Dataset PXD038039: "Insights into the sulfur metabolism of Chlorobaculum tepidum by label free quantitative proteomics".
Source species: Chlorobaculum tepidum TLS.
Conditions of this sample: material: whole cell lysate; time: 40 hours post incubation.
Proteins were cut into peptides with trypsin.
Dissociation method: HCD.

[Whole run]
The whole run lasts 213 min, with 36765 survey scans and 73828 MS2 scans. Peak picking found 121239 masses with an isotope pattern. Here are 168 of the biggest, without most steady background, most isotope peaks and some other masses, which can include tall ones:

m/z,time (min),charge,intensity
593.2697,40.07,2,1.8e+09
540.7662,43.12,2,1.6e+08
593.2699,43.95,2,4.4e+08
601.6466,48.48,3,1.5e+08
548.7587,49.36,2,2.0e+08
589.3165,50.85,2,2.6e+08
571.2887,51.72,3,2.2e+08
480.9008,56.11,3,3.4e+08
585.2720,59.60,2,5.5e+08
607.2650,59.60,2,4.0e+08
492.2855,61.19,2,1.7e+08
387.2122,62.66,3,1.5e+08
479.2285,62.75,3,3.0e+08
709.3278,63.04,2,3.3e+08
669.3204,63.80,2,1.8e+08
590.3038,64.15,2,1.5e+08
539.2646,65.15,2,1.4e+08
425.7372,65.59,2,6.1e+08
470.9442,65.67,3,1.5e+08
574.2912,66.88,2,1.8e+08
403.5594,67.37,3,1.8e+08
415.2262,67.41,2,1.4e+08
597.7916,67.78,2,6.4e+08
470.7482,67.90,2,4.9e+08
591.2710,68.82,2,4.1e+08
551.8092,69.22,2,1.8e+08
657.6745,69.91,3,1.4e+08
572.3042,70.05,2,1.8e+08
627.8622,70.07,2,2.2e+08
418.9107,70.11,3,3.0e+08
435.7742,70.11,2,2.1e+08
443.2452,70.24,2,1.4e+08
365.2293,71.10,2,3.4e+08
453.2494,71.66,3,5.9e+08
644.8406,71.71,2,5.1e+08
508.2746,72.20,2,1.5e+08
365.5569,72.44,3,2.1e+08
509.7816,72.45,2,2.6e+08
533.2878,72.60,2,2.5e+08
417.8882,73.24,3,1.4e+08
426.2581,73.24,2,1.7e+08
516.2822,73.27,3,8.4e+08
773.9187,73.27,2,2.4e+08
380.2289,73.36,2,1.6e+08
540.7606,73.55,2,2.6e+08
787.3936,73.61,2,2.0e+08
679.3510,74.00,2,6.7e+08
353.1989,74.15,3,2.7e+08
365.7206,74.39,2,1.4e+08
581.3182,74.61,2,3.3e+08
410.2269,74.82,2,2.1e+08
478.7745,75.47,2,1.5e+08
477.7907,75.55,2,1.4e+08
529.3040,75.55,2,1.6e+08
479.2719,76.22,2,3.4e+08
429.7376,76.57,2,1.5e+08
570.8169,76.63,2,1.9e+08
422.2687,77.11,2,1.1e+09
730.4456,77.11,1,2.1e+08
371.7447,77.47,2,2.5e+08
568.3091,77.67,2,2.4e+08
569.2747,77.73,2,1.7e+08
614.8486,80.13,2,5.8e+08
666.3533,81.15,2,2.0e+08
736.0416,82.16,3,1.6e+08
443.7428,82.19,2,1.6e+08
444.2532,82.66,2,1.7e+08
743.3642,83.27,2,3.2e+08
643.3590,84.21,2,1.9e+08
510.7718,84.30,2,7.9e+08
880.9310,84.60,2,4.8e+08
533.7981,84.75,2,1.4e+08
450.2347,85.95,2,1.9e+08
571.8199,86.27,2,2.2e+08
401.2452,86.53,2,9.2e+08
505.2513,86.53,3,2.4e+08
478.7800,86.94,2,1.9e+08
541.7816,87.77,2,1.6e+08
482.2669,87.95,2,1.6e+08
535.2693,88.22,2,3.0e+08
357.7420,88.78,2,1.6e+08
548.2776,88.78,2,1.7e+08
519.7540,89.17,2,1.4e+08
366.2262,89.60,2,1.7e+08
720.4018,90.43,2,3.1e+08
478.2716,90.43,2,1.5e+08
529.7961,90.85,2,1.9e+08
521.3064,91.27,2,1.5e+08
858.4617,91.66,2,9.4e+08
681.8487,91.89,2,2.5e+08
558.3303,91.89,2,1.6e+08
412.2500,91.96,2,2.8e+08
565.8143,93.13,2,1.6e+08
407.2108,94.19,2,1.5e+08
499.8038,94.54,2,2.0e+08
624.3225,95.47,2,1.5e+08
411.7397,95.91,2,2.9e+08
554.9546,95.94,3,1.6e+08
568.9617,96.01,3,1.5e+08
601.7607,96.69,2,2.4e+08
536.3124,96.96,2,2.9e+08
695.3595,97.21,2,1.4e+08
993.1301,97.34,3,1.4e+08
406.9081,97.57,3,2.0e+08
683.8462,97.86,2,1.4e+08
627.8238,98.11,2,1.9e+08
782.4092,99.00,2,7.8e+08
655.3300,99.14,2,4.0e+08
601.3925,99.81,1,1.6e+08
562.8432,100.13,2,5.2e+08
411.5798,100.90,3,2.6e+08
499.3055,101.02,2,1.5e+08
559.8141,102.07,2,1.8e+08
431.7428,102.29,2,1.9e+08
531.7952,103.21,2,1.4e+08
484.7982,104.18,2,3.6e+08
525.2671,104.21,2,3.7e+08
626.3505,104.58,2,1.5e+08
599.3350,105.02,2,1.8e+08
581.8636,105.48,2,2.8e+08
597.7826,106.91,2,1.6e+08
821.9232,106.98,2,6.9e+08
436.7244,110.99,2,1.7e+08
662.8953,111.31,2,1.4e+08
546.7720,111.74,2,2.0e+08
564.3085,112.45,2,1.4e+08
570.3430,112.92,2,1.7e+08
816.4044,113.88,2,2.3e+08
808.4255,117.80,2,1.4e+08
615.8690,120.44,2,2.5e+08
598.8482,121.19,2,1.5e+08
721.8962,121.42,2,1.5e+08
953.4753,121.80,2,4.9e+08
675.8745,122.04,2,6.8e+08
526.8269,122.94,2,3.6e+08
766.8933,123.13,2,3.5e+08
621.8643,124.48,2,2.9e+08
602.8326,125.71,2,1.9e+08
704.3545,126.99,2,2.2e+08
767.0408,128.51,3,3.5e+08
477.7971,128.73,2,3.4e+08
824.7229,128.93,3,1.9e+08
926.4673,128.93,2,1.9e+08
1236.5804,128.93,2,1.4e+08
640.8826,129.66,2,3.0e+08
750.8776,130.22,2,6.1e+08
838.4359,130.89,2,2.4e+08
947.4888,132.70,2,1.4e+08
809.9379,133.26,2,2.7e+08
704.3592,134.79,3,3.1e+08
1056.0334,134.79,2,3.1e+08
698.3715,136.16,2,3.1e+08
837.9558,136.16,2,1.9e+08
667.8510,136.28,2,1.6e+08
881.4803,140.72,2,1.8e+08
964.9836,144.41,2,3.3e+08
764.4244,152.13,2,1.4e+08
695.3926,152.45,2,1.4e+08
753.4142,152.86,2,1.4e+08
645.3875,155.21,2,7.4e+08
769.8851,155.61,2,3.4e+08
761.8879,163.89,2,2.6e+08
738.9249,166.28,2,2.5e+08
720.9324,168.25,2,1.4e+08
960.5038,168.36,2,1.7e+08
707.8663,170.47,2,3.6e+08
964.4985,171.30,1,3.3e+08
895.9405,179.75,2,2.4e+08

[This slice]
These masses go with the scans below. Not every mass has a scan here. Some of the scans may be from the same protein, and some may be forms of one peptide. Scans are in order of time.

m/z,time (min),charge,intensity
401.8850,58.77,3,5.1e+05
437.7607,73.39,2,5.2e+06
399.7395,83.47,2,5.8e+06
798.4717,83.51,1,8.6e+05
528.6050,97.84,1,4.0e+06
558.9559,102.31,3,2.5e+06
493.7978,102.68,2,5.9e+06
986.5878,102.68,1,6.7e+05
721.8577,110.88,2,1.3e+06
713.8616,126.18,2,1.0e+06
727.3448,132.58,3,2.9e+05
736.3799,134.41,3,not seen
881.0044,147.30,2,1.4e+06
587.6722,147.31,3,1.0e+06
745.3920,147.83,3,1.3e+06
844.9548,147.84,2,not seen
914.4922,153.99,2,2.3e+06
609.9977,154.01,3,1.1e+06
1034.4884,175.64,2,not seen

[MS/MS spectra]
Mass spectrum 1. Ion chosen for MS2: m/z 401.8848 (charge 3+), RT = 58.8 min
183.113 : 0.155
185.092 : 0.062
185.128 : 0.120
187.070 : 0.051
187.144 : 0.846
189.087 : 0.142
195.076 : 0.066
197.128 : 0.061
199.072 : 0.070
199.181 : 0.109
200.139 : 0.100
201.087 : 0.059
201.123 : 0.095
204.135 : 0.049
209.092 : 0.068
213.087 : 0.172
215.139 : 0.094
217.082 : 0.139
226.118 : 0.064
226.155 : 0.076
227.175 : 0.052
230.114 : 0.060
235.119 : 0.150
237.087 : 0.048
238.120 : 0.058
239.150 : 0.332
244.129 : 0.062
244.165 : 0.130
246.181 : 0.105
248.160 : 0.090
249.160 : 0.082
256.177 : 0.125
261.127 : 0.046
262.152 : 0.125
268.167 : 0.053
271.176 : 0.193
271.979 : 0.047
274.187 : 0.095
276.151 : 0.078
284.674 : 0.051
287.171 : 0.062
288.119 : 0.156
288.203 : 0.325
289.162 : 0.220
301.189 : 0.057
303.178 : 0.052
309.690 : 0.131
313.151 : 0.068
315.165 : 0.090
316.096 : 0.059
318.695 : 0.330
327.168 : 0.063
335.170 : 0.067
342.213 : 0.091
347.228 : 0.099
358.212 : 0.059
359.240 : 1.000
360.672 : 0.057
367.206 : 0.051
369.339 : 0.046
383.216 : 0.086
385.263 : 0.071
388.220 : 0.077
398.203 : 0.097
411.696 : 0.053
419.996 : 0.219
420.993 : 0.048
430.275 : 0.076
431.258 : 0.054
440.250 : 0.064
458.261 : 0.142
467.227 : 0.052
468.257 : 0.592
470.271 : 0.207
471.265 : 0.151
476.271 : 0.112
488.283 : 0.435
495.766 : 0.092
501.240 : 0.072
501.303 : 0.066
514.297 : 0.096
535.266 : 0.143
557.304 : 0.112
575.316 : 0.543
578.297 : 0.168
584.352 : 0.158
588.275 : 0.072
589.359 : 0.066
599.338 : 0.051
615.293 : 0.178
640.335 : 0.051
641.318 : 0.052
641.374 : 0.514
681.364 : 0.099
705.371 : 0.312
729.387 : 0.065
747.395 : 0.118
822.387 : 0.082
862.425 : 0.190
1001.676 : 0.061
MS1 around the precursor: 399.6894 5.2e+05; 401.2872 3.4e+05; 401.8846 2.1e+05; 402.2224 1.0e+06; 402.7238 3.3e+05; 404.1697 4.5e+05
Proposed sequence: VRPDM[Oxidation]IETVK
How sure: highly likely
Close rivals: none
Source protein: o-succinylbenzoate synthase (menC, Q8KBE1)
Labelled peaks: {"b4": 468.26, "b2-17": 239.15, "b5": 615.29, "y4-18": 458.26, "b2": 256.18, "y4": 476.27, "y2": 246.18, "y3": 347.23, "y5": 589.36, "b4-17^2": 226.12}
Probably co-isolated: TLKDATSEAIR (3+, m/z 402.22): b2 215.14, y2 288.20, y3 359.24, y4 488.28, y5 575.32, y7 747.40, y8 862.43

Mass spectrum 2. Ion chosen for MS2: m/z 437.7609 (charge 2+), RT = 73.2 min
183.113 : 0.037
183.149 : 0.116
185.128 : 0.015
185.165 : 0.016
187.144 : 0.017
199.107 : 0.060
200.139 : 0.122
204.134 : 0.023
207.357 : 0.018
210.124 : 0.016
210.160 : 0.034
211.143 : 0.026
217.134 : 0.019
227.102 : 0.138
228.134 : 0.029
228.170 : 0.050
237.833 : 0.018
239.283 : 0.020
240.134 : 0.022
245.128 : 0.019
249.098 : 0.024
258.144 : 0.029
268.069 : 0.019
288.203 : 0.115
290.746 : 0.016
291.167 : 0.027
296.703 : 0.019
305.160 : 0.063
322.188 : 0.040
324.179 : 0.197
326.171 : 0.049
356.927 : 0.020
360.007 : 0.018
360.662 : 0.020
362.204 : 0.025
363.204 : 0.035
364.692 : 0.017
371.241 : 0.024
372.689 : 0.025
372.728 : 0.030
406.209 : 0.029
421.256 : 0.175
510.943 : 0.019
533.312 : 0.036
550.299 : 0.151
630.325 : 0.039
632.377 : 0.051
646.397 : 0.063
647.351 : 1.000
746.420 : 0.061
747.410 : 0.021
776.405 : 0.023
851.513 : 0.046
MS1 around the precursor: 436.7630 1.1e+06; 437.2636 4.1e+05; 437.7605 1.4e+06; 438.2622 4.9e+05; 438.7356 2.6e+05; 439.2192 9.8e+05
Proposed sequence: KVPEVFR
How sure: almost certain
Close rivals: none
Source protein: CzcB-like barrel-sandwich hybrid domain-containing protein (CT0377, Q8KFF0)
Labelled peaks: {"y5": 647.35, "y5^2": 324.18, "y3": 421.26, "y4": 550.30, "internal PE": 227.10, "y2-17": 305.16, "y6": 746.42, "internal PE-28": 199.11, "b2": 228.17, "internal VPE": 326.17, "y2": 322.19, "y5-17": 630.33, "b2-18": 210.16, "b2-17": 211.14}

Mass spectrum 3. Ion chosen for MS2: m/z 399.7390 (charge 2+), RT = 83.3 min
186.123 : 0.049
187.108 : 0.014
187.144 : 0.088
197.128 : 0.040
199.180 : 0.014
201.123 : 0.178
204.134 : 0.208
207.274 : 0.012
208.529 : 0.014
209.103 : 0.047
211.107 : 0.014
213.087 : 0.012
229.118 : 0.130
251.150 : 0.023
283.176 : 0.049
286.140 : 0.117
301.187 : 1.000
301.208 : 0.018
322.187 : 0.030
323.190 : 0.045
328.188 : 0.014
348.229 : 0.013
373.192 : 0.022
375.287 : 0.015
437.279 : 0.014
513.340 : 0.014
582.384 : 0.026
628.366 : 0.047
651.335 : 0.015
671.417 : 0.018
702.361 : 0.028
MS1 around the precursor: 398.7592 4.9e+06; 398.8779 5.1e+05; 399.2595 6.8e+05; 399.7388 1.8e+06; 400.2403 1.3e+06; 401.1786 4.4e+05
Proposed sequence: GLDIVPGK
How sure: almost certain
Close rivals: none
Source protein: Imidazole glycerol phosphate synthase subunit HisH (hisH, Q8KF56)
Labelled peaks: {"y3": 301.19, "y2": 204.13, "internal LD-28": 201.12, "internal LD": 229.12, "b3": 286.14, "y3-18": 283.18, "y2-18": 186.12, "y6": 628.37, "internal VP": 197.13, "internal DIV": 328.19, "y2-17": 187.11, "y5": 513.34}

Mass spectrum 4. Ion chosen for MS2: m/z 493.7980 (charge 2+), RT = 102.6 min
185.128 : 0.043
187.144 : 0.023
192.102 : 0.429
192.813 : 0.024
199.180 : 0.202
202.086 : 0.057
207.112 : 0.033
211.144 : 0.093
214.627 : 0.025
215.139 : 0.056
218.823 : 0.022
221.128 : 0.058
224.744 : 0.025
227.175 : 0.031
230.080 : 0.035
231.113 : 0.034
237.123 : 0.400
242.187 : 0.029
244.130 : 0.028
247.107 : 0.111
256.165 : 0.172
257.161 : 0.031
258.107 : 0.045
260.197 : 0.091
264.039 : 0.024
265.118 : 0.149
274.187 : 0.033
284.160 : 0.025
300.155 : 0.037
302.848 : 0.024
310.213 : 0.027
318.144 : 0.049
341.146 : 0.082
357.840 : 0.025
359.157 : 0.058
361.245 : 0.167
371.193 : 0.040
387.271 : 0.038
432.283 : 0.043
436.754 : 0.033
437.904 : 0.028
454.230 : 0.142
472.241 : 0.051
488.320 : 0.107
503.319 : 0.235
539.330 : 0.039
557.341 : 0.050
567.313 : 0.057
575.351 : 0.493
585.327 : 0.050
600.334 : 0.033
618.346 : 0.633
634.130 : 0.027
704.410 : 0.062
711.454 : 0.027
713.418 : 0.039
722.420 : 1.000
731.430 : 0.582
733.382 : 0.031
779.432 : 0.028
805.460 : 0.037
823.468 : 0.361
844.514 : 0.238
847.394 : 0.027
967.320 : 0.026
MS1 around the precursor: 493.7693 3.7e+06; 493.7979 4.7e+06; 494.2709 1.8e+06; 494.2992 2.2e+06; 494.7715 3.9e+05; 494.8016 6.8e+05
Proposed sequence: AALLDAATLK
How sure: almost certain
Close rivals: none
Source protein: CzcB-like barrel-sandwich hybrid domain-containing protein (CT0377, Q8KFF0)
Labelled peaks: {"y6": 618.35, "y7": 731.43, "y8": 844.51, "y5": 503.32, "b3": 256.17, "y3": 361.25, "y2": 260.20, "internal DAAT": 359.16, "internal DAA": 258.11, "y4": 432.28, "internal LDAA": 371.19, "y7-18": 713.42, "internal LDA": 300.16, "y6-18": 600.33, "y2-18": 242.19, "internal AAT": 244.13}
Probably co-isolated: YTFSTLVR (2+, m/z 493.77): b2 265.12, y2 274.19, y3 387.27, y4 488.32, y5 575.35, y6 722.42, y7 823.47

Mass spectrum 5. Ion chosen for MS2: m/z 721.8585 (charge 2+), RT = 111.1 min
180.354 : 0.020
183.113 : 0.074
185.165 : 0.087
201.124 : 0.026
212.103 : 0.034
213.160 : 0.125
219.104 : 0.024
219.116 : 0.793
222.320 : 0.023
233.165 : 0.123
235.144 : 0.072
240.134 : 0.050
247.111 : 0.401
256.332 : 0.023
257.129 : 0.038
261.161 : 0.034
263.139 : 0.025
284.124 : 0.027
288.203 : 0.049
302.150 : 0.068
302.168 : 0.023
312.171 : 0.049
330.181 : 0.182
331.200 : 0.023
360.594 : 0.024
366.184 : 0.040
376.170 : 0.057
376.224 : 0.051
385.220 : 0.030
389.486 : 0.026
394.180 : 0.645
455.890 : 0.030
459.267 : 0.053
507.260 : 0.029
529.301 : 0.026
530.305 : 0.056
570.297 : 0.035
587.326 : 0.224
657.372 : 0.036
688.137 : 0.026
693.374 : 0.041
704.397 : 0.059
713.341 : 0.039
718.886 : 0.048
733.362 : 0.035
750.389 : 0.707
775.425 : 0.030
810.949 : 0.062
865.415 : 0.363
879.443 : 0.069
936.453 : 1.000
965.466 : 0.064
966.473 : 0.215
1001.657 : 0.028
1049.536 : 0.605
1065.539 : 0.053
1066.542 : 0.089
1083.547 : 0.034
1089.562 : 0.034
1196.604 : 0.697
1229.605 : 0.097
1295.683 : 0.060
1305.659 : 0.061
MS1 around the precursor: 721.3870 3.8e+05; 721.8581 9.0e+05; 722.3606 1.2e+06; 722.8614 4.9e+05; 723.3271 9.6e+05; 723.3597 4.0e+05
Proposed sequence: M[Oxidation]VFIADYGAGNLR
How sure: almost certain
Close rivals: none
Source protein: Imidazole glycerol phosphate synthase subunit HisH (hisH, Q8KF56)
Labelled peaks: {"y9": 936.45, "a2": 219.12, "y7": 750.39, "y11": 1196.60, "b3": 394.18, "y10": 1049.54, "b2": 247.11, "y8": 865.42, "y6": 587.33, "b3-64": 330.18, "internal FI-28": 233.17, "b2-64": 183.11, "y12": 1295.68, "b3-18": 376.17, "y5": 530.31, "y4": 459.27, "y2": 288.20, "a3": 366.18, "p-17^2": 713.34, "y6-17": 570.30, "y7-17": 733.36, "internal FI": 261.16, "y3-17": 385.22, "b4": 507.26}

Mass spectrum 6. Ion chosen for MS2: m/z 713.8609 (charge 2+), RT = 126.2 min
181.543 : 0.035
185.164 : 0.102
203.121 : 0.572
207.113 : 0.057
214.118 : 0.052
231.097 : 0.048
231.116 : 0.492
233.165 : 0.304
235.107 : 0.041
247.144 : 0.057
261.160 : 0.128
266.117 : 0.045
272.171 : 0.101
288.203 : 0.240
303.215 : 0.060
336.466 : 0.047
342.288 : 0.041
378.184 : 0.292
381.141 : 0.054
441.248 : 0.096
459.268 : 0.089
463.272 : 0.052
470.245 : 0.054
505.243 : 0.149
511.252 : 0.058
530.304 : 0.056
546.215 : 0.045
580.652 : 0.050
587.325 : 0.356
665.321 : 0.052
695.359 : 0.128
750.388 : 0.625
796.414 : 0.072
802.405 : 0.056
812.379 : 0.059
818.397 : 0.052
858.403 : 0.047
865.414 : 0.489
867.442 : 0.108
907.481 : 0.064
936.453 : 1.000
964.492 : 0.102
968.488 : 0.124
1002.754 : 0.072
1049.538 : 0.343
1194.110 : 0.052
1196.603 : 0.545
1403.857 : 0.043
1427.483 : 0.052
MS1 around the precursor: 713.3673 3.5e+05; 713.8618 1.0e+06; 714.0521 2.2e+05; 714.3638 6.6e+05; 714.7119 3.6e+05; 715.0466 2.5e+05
Compared with scan 5, the neutral mass is about 16.00 Da lighter. Shared peaks include that scan's y4, y5, y6, y7, y8, y9, y10 and y11. Shifted by that mass: scan 5's b2 to 231.12, b3 to 378.18.
Proposed sequence: MVFIADYGAGNLR
How sure: almost certain
Close rivals: none
Source protein: Imidazole glycerol phosphate synthase subunit HisH (hisH, Q8KF56)
Labelled peaks: {"y9": 936.45, "y7": 750.39, "a2": 203.12, "y11": 1196.60, "b2": 231.12, "y8": 865.41, "y6": 587.33, "y10": 1049.54, "internal FI-28": 233.17, "b3": 378.18, "y2": 288.20, "internal FI": 261.16, "y4": 459.27, "internal VF": 247.14, "y5": 530.30}

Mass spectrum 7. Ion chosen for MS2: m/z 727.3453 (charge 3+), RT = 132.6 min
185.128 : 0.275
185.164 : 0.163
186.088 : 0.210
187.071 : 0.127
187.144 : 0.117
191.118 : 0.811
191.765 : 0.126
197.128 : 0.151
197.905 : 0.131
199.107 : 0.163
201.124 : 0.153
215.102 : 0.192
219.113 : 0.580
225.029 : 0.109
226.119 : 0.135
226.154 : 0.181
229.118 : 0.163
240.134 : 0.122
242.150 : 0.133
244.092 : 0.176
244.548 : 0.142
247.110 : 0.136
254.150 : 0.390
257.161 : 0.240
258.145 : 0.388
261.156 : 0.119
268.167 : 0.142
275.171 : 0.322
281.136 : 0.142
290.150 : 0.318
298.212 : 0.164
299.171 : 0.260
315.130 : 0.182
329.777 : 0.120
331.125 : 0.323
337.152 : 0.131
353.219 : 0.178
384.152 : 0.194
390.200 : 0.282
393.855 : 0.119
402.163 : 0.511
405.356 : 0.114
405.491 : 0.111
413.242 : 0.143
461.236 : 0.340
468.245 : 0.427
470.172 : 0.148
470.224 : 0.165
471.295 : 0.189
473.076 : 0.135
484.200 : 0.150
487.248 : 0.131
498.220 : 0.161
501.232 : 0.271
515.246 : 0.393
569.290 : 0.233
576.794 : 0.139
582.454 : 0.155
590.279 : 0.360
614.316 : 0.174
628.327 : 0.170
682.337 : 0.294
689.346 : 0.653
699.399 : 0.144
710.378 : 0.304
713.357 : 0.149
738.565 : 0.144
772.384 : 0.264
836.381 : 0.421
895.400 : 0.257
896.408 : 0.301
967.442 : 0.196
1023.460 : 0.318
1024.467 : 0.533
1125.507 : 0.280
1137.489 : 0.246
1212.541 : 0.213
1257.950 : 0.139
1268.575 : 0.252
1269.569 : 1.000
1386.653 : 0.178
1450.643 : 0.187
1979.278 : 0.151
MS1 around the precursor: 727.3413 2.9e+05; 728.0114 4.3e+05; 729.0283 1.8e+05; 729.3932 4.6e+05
Proposed sequence: not identified

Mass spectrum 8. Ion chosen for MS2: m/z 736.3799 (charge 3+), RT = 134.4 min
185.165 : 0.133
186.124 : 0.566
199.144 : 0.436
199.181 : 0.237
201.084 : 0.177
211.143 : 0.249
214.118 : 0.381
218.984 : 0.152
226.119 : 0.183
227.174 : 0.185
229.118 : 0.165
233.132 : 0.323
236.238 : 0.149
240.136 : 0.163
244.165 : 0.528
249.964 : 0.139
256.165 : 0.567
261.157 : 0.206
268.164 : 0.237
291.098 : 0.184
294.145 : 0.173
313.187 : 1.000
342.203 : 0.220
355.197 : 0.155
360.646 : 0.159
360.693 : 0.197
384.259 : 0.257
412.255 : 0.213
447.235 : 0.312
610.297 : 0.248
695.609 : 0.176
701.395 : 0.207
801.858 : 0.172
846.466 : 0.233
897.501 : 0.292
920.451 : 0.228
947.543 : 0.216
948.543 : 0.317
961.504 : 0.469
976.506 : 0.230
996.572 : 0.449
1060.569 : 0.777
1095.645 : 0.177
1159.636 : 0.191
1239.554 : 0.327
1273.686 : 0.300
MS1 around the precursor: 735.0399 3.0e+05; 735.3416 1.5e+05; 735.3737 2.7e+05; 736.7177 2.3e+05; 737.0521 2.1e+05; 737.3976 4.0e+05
Proposed sequence: AALLDAATLKGQSEIDYWNK
How sure: more likely than not
Close rivals: none
Source protein: CzcB-like barrel-sandwich hybrid domain-containing protein (CT0377, Q8KFF0), if the peptide is right
Labelled peaks: {"b3": 256.17, "y10": 1239.55, "y3": 447.24, "y4": 610.30, "y17^2": 976.51, "y2": 261.16}
Probably co-isolated: VVNVVDLM[Oxidation]TLQPK (2+, m/z 736.41): b2 199.14, y2 244.17, b3 313.19, b4 412.26, y8 961.50, y9 1060.57, y10 1159.64, y11 1273.69

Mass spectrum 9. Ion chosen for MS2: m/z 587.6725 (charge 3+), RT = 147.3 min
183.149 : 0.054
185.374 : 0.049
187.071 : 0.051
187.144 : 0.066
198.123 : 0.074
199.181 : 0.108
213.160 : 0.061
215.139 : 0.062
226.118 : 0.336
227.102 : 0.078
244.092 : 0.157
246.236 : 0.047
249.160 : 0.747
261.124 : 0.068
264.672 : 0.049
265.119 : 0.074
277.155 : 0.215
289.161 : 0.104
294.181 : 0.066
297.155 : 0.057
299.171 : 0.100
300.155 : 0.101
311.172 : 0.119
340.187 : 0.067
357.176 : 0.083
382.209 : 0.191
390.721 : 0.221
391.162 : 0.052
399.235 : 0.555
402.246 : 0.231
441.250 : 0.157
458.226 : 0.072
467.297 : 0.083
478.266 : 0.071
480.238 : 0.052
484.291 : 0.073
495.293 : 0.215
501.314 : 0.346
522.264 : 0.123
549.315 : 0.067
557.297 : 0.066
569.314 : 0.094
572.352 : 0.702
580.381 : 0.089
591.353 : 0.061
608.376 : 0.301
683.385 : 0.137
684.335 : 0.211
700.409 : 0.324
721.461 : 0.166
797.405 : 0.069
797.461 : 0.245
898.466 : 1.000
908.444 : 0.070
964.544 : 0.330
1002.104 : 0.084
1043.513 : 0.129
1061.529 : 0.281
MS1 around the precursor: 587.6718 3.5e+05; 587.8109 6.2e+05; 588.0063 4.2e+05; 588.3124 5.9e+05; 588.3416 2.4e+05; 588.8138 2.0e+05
Proposed sequence: IPVNALLAGDPQAVLNR
How sure: almost certain
Close rivals: none
Source protein: o-succinylbenzoate synthase (menC, Q8KBE1)
Labelled peaks: {"y5": 572.35, "y7^2": 399.24, "y4": 501.31, "internal PQ": 226.12, "b10": 964.54, "y6": 700.41, "b6": 608.38, "y7": 797.46, "y3": 402.25, "y7-17^2": 390.72, "b5": 495.29, "internal PVNA": 382.21, "b7": 721.46, "internal AGD": 244.09, "y6-17": 683.39, "internal PVN": 311.17, "y2": 289.16, "internal NAL": 299.17, "a6": 580.38, "a5": 467.30, "internal LAGD": 357.18, "internal PQ-28": 198.12, "y4-17": 484.29, "b5-17": 478.27, "internal VL": 213.16, "b6-17": 591.35, "internal PQA": 297.16, "a2": 183.15}
Probably co-isolated: IYTLDQFFK (2+, m/z 587.81): b2 277.16, y2 294.18, y3 441.25, y5 684.34, y7 898.47, y8 1061.53

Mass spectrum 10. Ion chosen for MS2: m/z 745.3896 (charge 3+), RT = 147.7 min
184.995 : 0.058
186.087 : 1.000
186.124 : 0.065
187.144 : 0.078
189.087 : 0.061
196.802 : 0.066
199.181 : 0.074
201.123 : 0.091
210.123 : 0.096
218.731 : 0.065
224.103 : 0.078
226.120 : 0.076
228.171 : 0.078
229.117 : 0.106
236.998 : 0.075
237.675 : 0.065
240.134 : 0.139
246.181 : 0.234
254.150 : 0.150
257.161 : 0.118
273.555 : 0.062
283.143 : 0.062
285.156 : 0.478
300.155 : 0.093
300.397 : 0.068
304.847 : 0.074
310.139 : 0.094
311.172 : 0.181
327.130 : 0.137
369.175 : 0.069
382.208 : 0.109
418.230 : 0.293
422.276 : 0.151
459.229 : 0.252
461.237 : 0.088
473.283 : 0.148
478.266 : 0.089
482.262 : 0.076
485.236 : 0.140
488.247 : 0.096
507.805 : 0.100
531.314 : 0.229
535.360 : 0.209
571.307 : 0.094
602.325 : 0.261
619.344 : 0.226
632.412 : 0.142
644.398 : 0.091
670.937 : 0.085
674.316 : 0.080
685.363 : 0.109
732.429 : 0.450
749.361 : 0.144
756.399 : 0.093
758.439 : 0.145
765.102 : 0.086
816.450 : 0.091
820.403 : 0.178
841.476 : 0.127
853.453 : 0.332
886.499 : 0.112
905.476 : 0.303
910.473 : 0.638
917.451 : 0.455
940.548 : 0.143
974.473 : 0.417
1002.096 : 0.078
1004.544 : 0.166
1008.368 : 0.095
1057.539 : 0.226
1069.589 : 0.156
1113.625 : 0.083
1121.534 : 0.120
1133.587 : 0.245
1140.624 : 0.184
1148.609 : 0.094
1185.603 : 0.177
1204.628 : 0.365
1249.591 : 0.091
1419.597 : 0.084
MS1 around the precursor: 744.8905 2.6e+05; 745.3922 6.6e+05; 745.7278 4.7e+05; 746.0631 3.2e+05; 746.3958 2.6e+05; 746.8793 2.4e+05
Proposed sequence: YDKVLIPGVGAFGPAM[Oxidation]EALNR
How sure: almost certain
Close rivals: none
Source protein: Imidazole glycerol phosphate synthase subunit HisH (hisH, Q8KF56)
Labelled peaks: {"y9-64": 910.47, "y8": 917.45, "b6": 732.43, "y9": 974.47, "y8-64": 853.45, "y5": 602.33, "y8^2": 459.23, "b5": 619.34, "y10-64": 1057.54, "internal PGVG": 311.17, "y7": 820.40, "y12-64": 1185.60, "internal PGV": 254.15, "y4": 473.28, "y6": 749.36, "y10": 1121.53, "b8": 886.50, "y6-64": 685.36, "internal PGVGA": 382.21, "b4-18": 488.25, "y7-64": 756.40, "y12": 1249.59, "b11": 1113.63, "internal GPA": 226.12}
Probably co-isolated: ANVAEVM[Oxidation]NIIGDVK (2+, m/z 744.89): b2 186.09, y2 246.18, b3 285.16, y4 418.23, b5 485.24, y5 531.31, y6 644.40, y7 758.44, y8 905.48, y9 1004.54, y10 1133.59, y11 1204.63

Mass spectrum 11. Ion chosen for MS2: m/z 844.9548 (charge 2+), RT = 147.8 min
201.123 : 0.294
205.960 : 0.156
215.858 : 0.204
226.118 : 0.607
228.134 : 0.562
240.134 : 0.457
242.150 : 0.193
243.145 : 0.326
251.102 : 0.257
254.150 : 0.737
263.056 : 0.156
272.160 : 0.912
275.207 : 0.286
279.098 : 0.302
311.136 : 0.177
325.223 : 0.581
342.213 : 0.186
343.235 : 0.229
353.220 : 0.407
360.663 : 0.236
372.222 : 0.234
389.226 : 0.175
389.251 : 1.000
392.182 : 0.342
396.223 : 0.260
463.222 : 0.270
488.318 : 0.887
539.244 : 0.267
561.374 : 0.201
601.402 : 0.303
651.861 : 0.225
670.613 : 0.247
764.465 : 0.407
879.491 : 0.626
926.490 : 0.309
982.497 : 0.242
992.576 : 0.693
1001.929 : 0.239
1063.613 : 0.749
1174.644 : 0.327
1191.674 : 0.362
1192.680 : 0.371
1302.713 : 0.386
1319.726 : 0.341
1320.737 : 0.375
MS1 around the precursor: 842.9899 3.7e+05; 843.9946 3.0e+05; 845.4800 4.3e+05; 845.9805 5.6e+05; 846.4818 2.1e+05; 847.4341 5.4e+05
Proposed sequence: unknown

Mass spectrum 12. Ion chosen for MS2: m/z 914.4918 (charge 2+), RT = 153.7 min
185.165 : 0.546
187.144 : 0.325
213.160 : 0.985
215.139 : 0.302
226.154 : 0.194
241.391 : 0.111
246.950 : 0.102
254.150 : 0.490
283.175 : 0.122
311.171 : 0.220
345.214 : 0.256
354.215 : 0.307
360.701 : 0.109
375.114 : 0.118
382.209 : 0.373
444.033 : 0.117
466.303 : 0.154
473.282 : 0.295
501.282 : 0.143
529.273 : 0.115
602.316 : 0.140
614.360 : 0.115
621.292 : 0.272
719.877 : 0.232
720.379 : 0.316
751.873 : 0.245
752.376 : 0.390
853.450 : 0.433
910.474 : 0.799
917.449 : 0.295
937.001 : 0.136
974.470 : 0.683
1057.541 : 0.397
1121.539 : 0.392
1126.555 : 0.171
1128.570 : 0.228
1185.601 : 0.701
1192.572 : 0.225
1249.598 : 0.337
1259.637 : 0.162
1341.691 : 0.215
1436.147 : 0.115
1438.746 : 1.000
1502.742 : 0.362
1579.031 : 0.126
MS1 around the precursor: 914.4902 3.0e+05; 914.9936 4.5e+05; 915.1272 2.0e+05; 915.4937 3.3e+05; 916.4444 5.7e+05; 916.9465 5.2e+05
Relative to scan 10, this peptide measures about 406.18 Da lighter. Recurring here: that scan's y4, y8, y9, y10 and y12. Moved by the same mass: that scan's b5 to 213.16 (b2 here).
Proposed sequence: VLIPGVGAFGPAM[Oxidation]EALNR
How sure: almost certain
Close rivals: none
Source protein: Imidazole glycerol phosphate synthase subunit HisH (hisH, Q8KF56)
Labelled peaks: {"y15-64": 1438.75, "b2": 213.16, "y9-64": 910.47, "y12-64": 1185.60, "y9": 974.47, "a2": 185.17, "internal PGV": 254.15, "y8-64": 853.45, "y10-64": 1057.54, "y10": 1121.54, "y15^2 13C": 752.38, "internal PGVGA": 382.21, "y15": 1502.74, "y12": 1249.60, "y15-64^2 13C": 720.38, "y4": 473.28, "y8": 917.45, "y15^2": 751.87, "y15-64^2": 719.88, "y11": 1192.57, "internal PGVG": 311.17, "y14-64": 1341.69, "internal PGVGAF": 529.27}

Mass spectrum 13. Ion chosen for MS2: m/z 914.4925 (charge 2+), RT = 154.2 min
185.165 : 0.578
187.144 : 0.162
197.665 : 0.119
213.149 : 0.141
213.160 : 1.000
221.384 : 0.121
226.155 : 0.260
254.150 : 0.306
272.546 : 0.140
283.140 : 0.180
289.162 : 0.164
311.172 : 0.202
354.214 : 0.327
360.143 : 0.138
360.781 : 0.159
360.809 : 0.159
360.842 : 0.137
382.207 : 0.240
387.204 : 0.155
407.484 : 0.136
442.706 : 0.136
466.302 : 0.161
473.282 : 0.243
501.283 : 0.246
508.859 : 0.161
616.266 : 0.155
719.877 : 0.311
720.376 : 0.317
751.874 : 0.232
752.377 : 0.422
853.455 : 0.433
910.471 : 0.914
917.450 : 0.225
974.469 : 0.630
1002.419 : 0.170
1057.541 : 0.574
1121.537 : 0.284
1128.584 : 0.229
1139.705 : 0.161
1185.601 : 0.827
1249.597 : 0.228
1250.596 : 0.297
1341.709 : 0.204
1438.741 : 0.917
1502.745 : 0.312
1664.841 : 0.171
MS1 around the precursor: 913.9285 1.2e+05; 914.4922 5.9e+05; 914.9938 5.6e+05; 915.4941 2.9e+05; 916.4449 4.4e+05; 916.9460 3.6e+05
The same precursor as scan 12. The peaks in common include scan 12's b2, y4, y8, y9, y10, y12, y15 and y15^2.
Proposed sequence: VLIPGVGAFGPAM[Oxidation]EALNR
How sure: highly likely
Close rivals: none
Source protein: Imidazole glycerol phosphate synthase subunit HisH (hisH, Q8KF56)
Labelled peaks: {"b2": 213.16, "y15-64": 1438.74, "y9-64": 910.47, "y12-64": 1185.60, "y9": 974.47, "a2": 185.17, "y10-64": 1057.54, "y8-64": 853.46, "y15^2 13C": 752.38, "y15-64^2 13C": 720.38, "y15": 1502.75, "y15-64^2": 719.88, "internal PGV": 254.15, "y12 13C": 1250.60, "y10": 1121.54, "y4": 473.28, "internal PGVGA": 382.21, "y15^2": 751.87, "y11-64": 1128.58, "y12": 1249.60, "y8": 917.45, "internal PGVG": 311.17, "y2": 289.16}

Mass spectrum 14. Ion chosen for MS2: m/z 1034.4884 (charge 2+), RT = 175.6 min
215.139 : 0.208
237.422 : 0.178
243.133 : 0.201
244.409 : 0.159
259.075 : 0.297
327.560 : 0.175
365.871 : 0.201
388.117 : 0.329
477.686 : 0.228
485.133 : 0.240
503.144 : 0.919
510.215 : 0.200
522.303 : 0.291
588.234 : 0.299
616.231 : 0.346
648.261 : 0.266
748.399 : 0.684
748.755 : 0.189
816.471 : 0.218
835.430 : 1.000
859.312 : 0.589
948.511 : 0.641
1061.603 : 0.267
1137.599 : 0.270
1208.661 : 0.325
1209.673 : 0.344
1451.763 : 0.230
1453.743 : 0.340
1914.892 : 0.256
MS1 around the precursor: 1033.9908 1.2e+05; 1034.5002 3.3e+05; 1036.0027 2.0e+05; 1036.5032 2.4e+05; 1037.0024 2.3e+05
Proposed sequence: no reliable match

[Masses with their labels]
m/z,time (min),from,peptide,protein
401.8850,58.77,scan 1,VRPDM[Oxidation]IETVK,menC
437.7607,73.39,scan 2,KVPEVFR,CzcB-like barrel-sandwich hybrid domain-containing protein (Q8KFF0)
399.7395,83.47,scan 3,GLDIVPGK,hisH
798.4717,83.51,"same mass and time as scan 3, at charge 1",GLDIVPGK,hisH
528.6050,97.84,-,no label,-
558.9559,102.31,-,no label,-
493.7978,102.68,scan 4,AALLDAATLK,CzcB-like barrel-sandwich hybrid domain-containing protein (Q8KFF0)
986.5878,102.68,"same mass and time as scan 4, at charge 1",AALLDAATLK,CzcB-like barrel-sandwich hybrid domain-containing protein (Q8KFF0)
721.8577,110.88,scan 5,M[Oxidation]VFIADYGAGNLR,hisH
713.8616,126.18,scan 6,MVFIADYGAGNLR,hisH
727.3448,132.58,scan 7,no label,-
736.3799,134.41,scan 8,AALLDAATLKGQSEIDYWNK (uncertain),"CzcB-like barrel-sandwich hybrid domain-containing protein (Q8KFF0), if the peptide is right"
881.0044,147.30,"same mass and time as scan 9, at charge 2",IPVNALLAGDPQAVLNR,menC
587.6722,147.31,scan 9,IPVNALLAGDPQAVLNR,menC
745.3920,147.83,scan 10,YDKVLIPGVGAFGPAM[Oxidation]EALNR,hisH
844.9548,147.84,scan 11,no label,-
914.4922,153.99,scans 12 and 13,VLIPGVGAFGPAM[Oxidation]EALNR,hisH
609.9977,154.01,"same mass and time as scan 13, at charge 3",VLIPGVGAFGPAM[Oxidation]EALNR,hisH
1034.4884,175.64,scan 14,no label,-

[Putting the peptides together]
- Scans 1 and 9: 2 peptides of o-succinylbenzoate synthase (menC, Q8KBE1). These scans cover residues 128-144 and 350-359 of its 363 residues.
- Scans 2 and 4: 2 peptides of CzcB-like barrel-sandwich hybrid domain-containing protein (CT0377, Q8KFF0). These scans cover residues 100-109 and 218-224 of its 327 residues. Scan 8 may belong here too.
- Scans 3, 5, 6, 10, 12 and 13: 4 peptides of Imidazole glycerol phosphate synthase subunit HisH (hisH, Q8KF56). These scans cover residues 1-13, 38-58 and 97-104 of its 201 residues.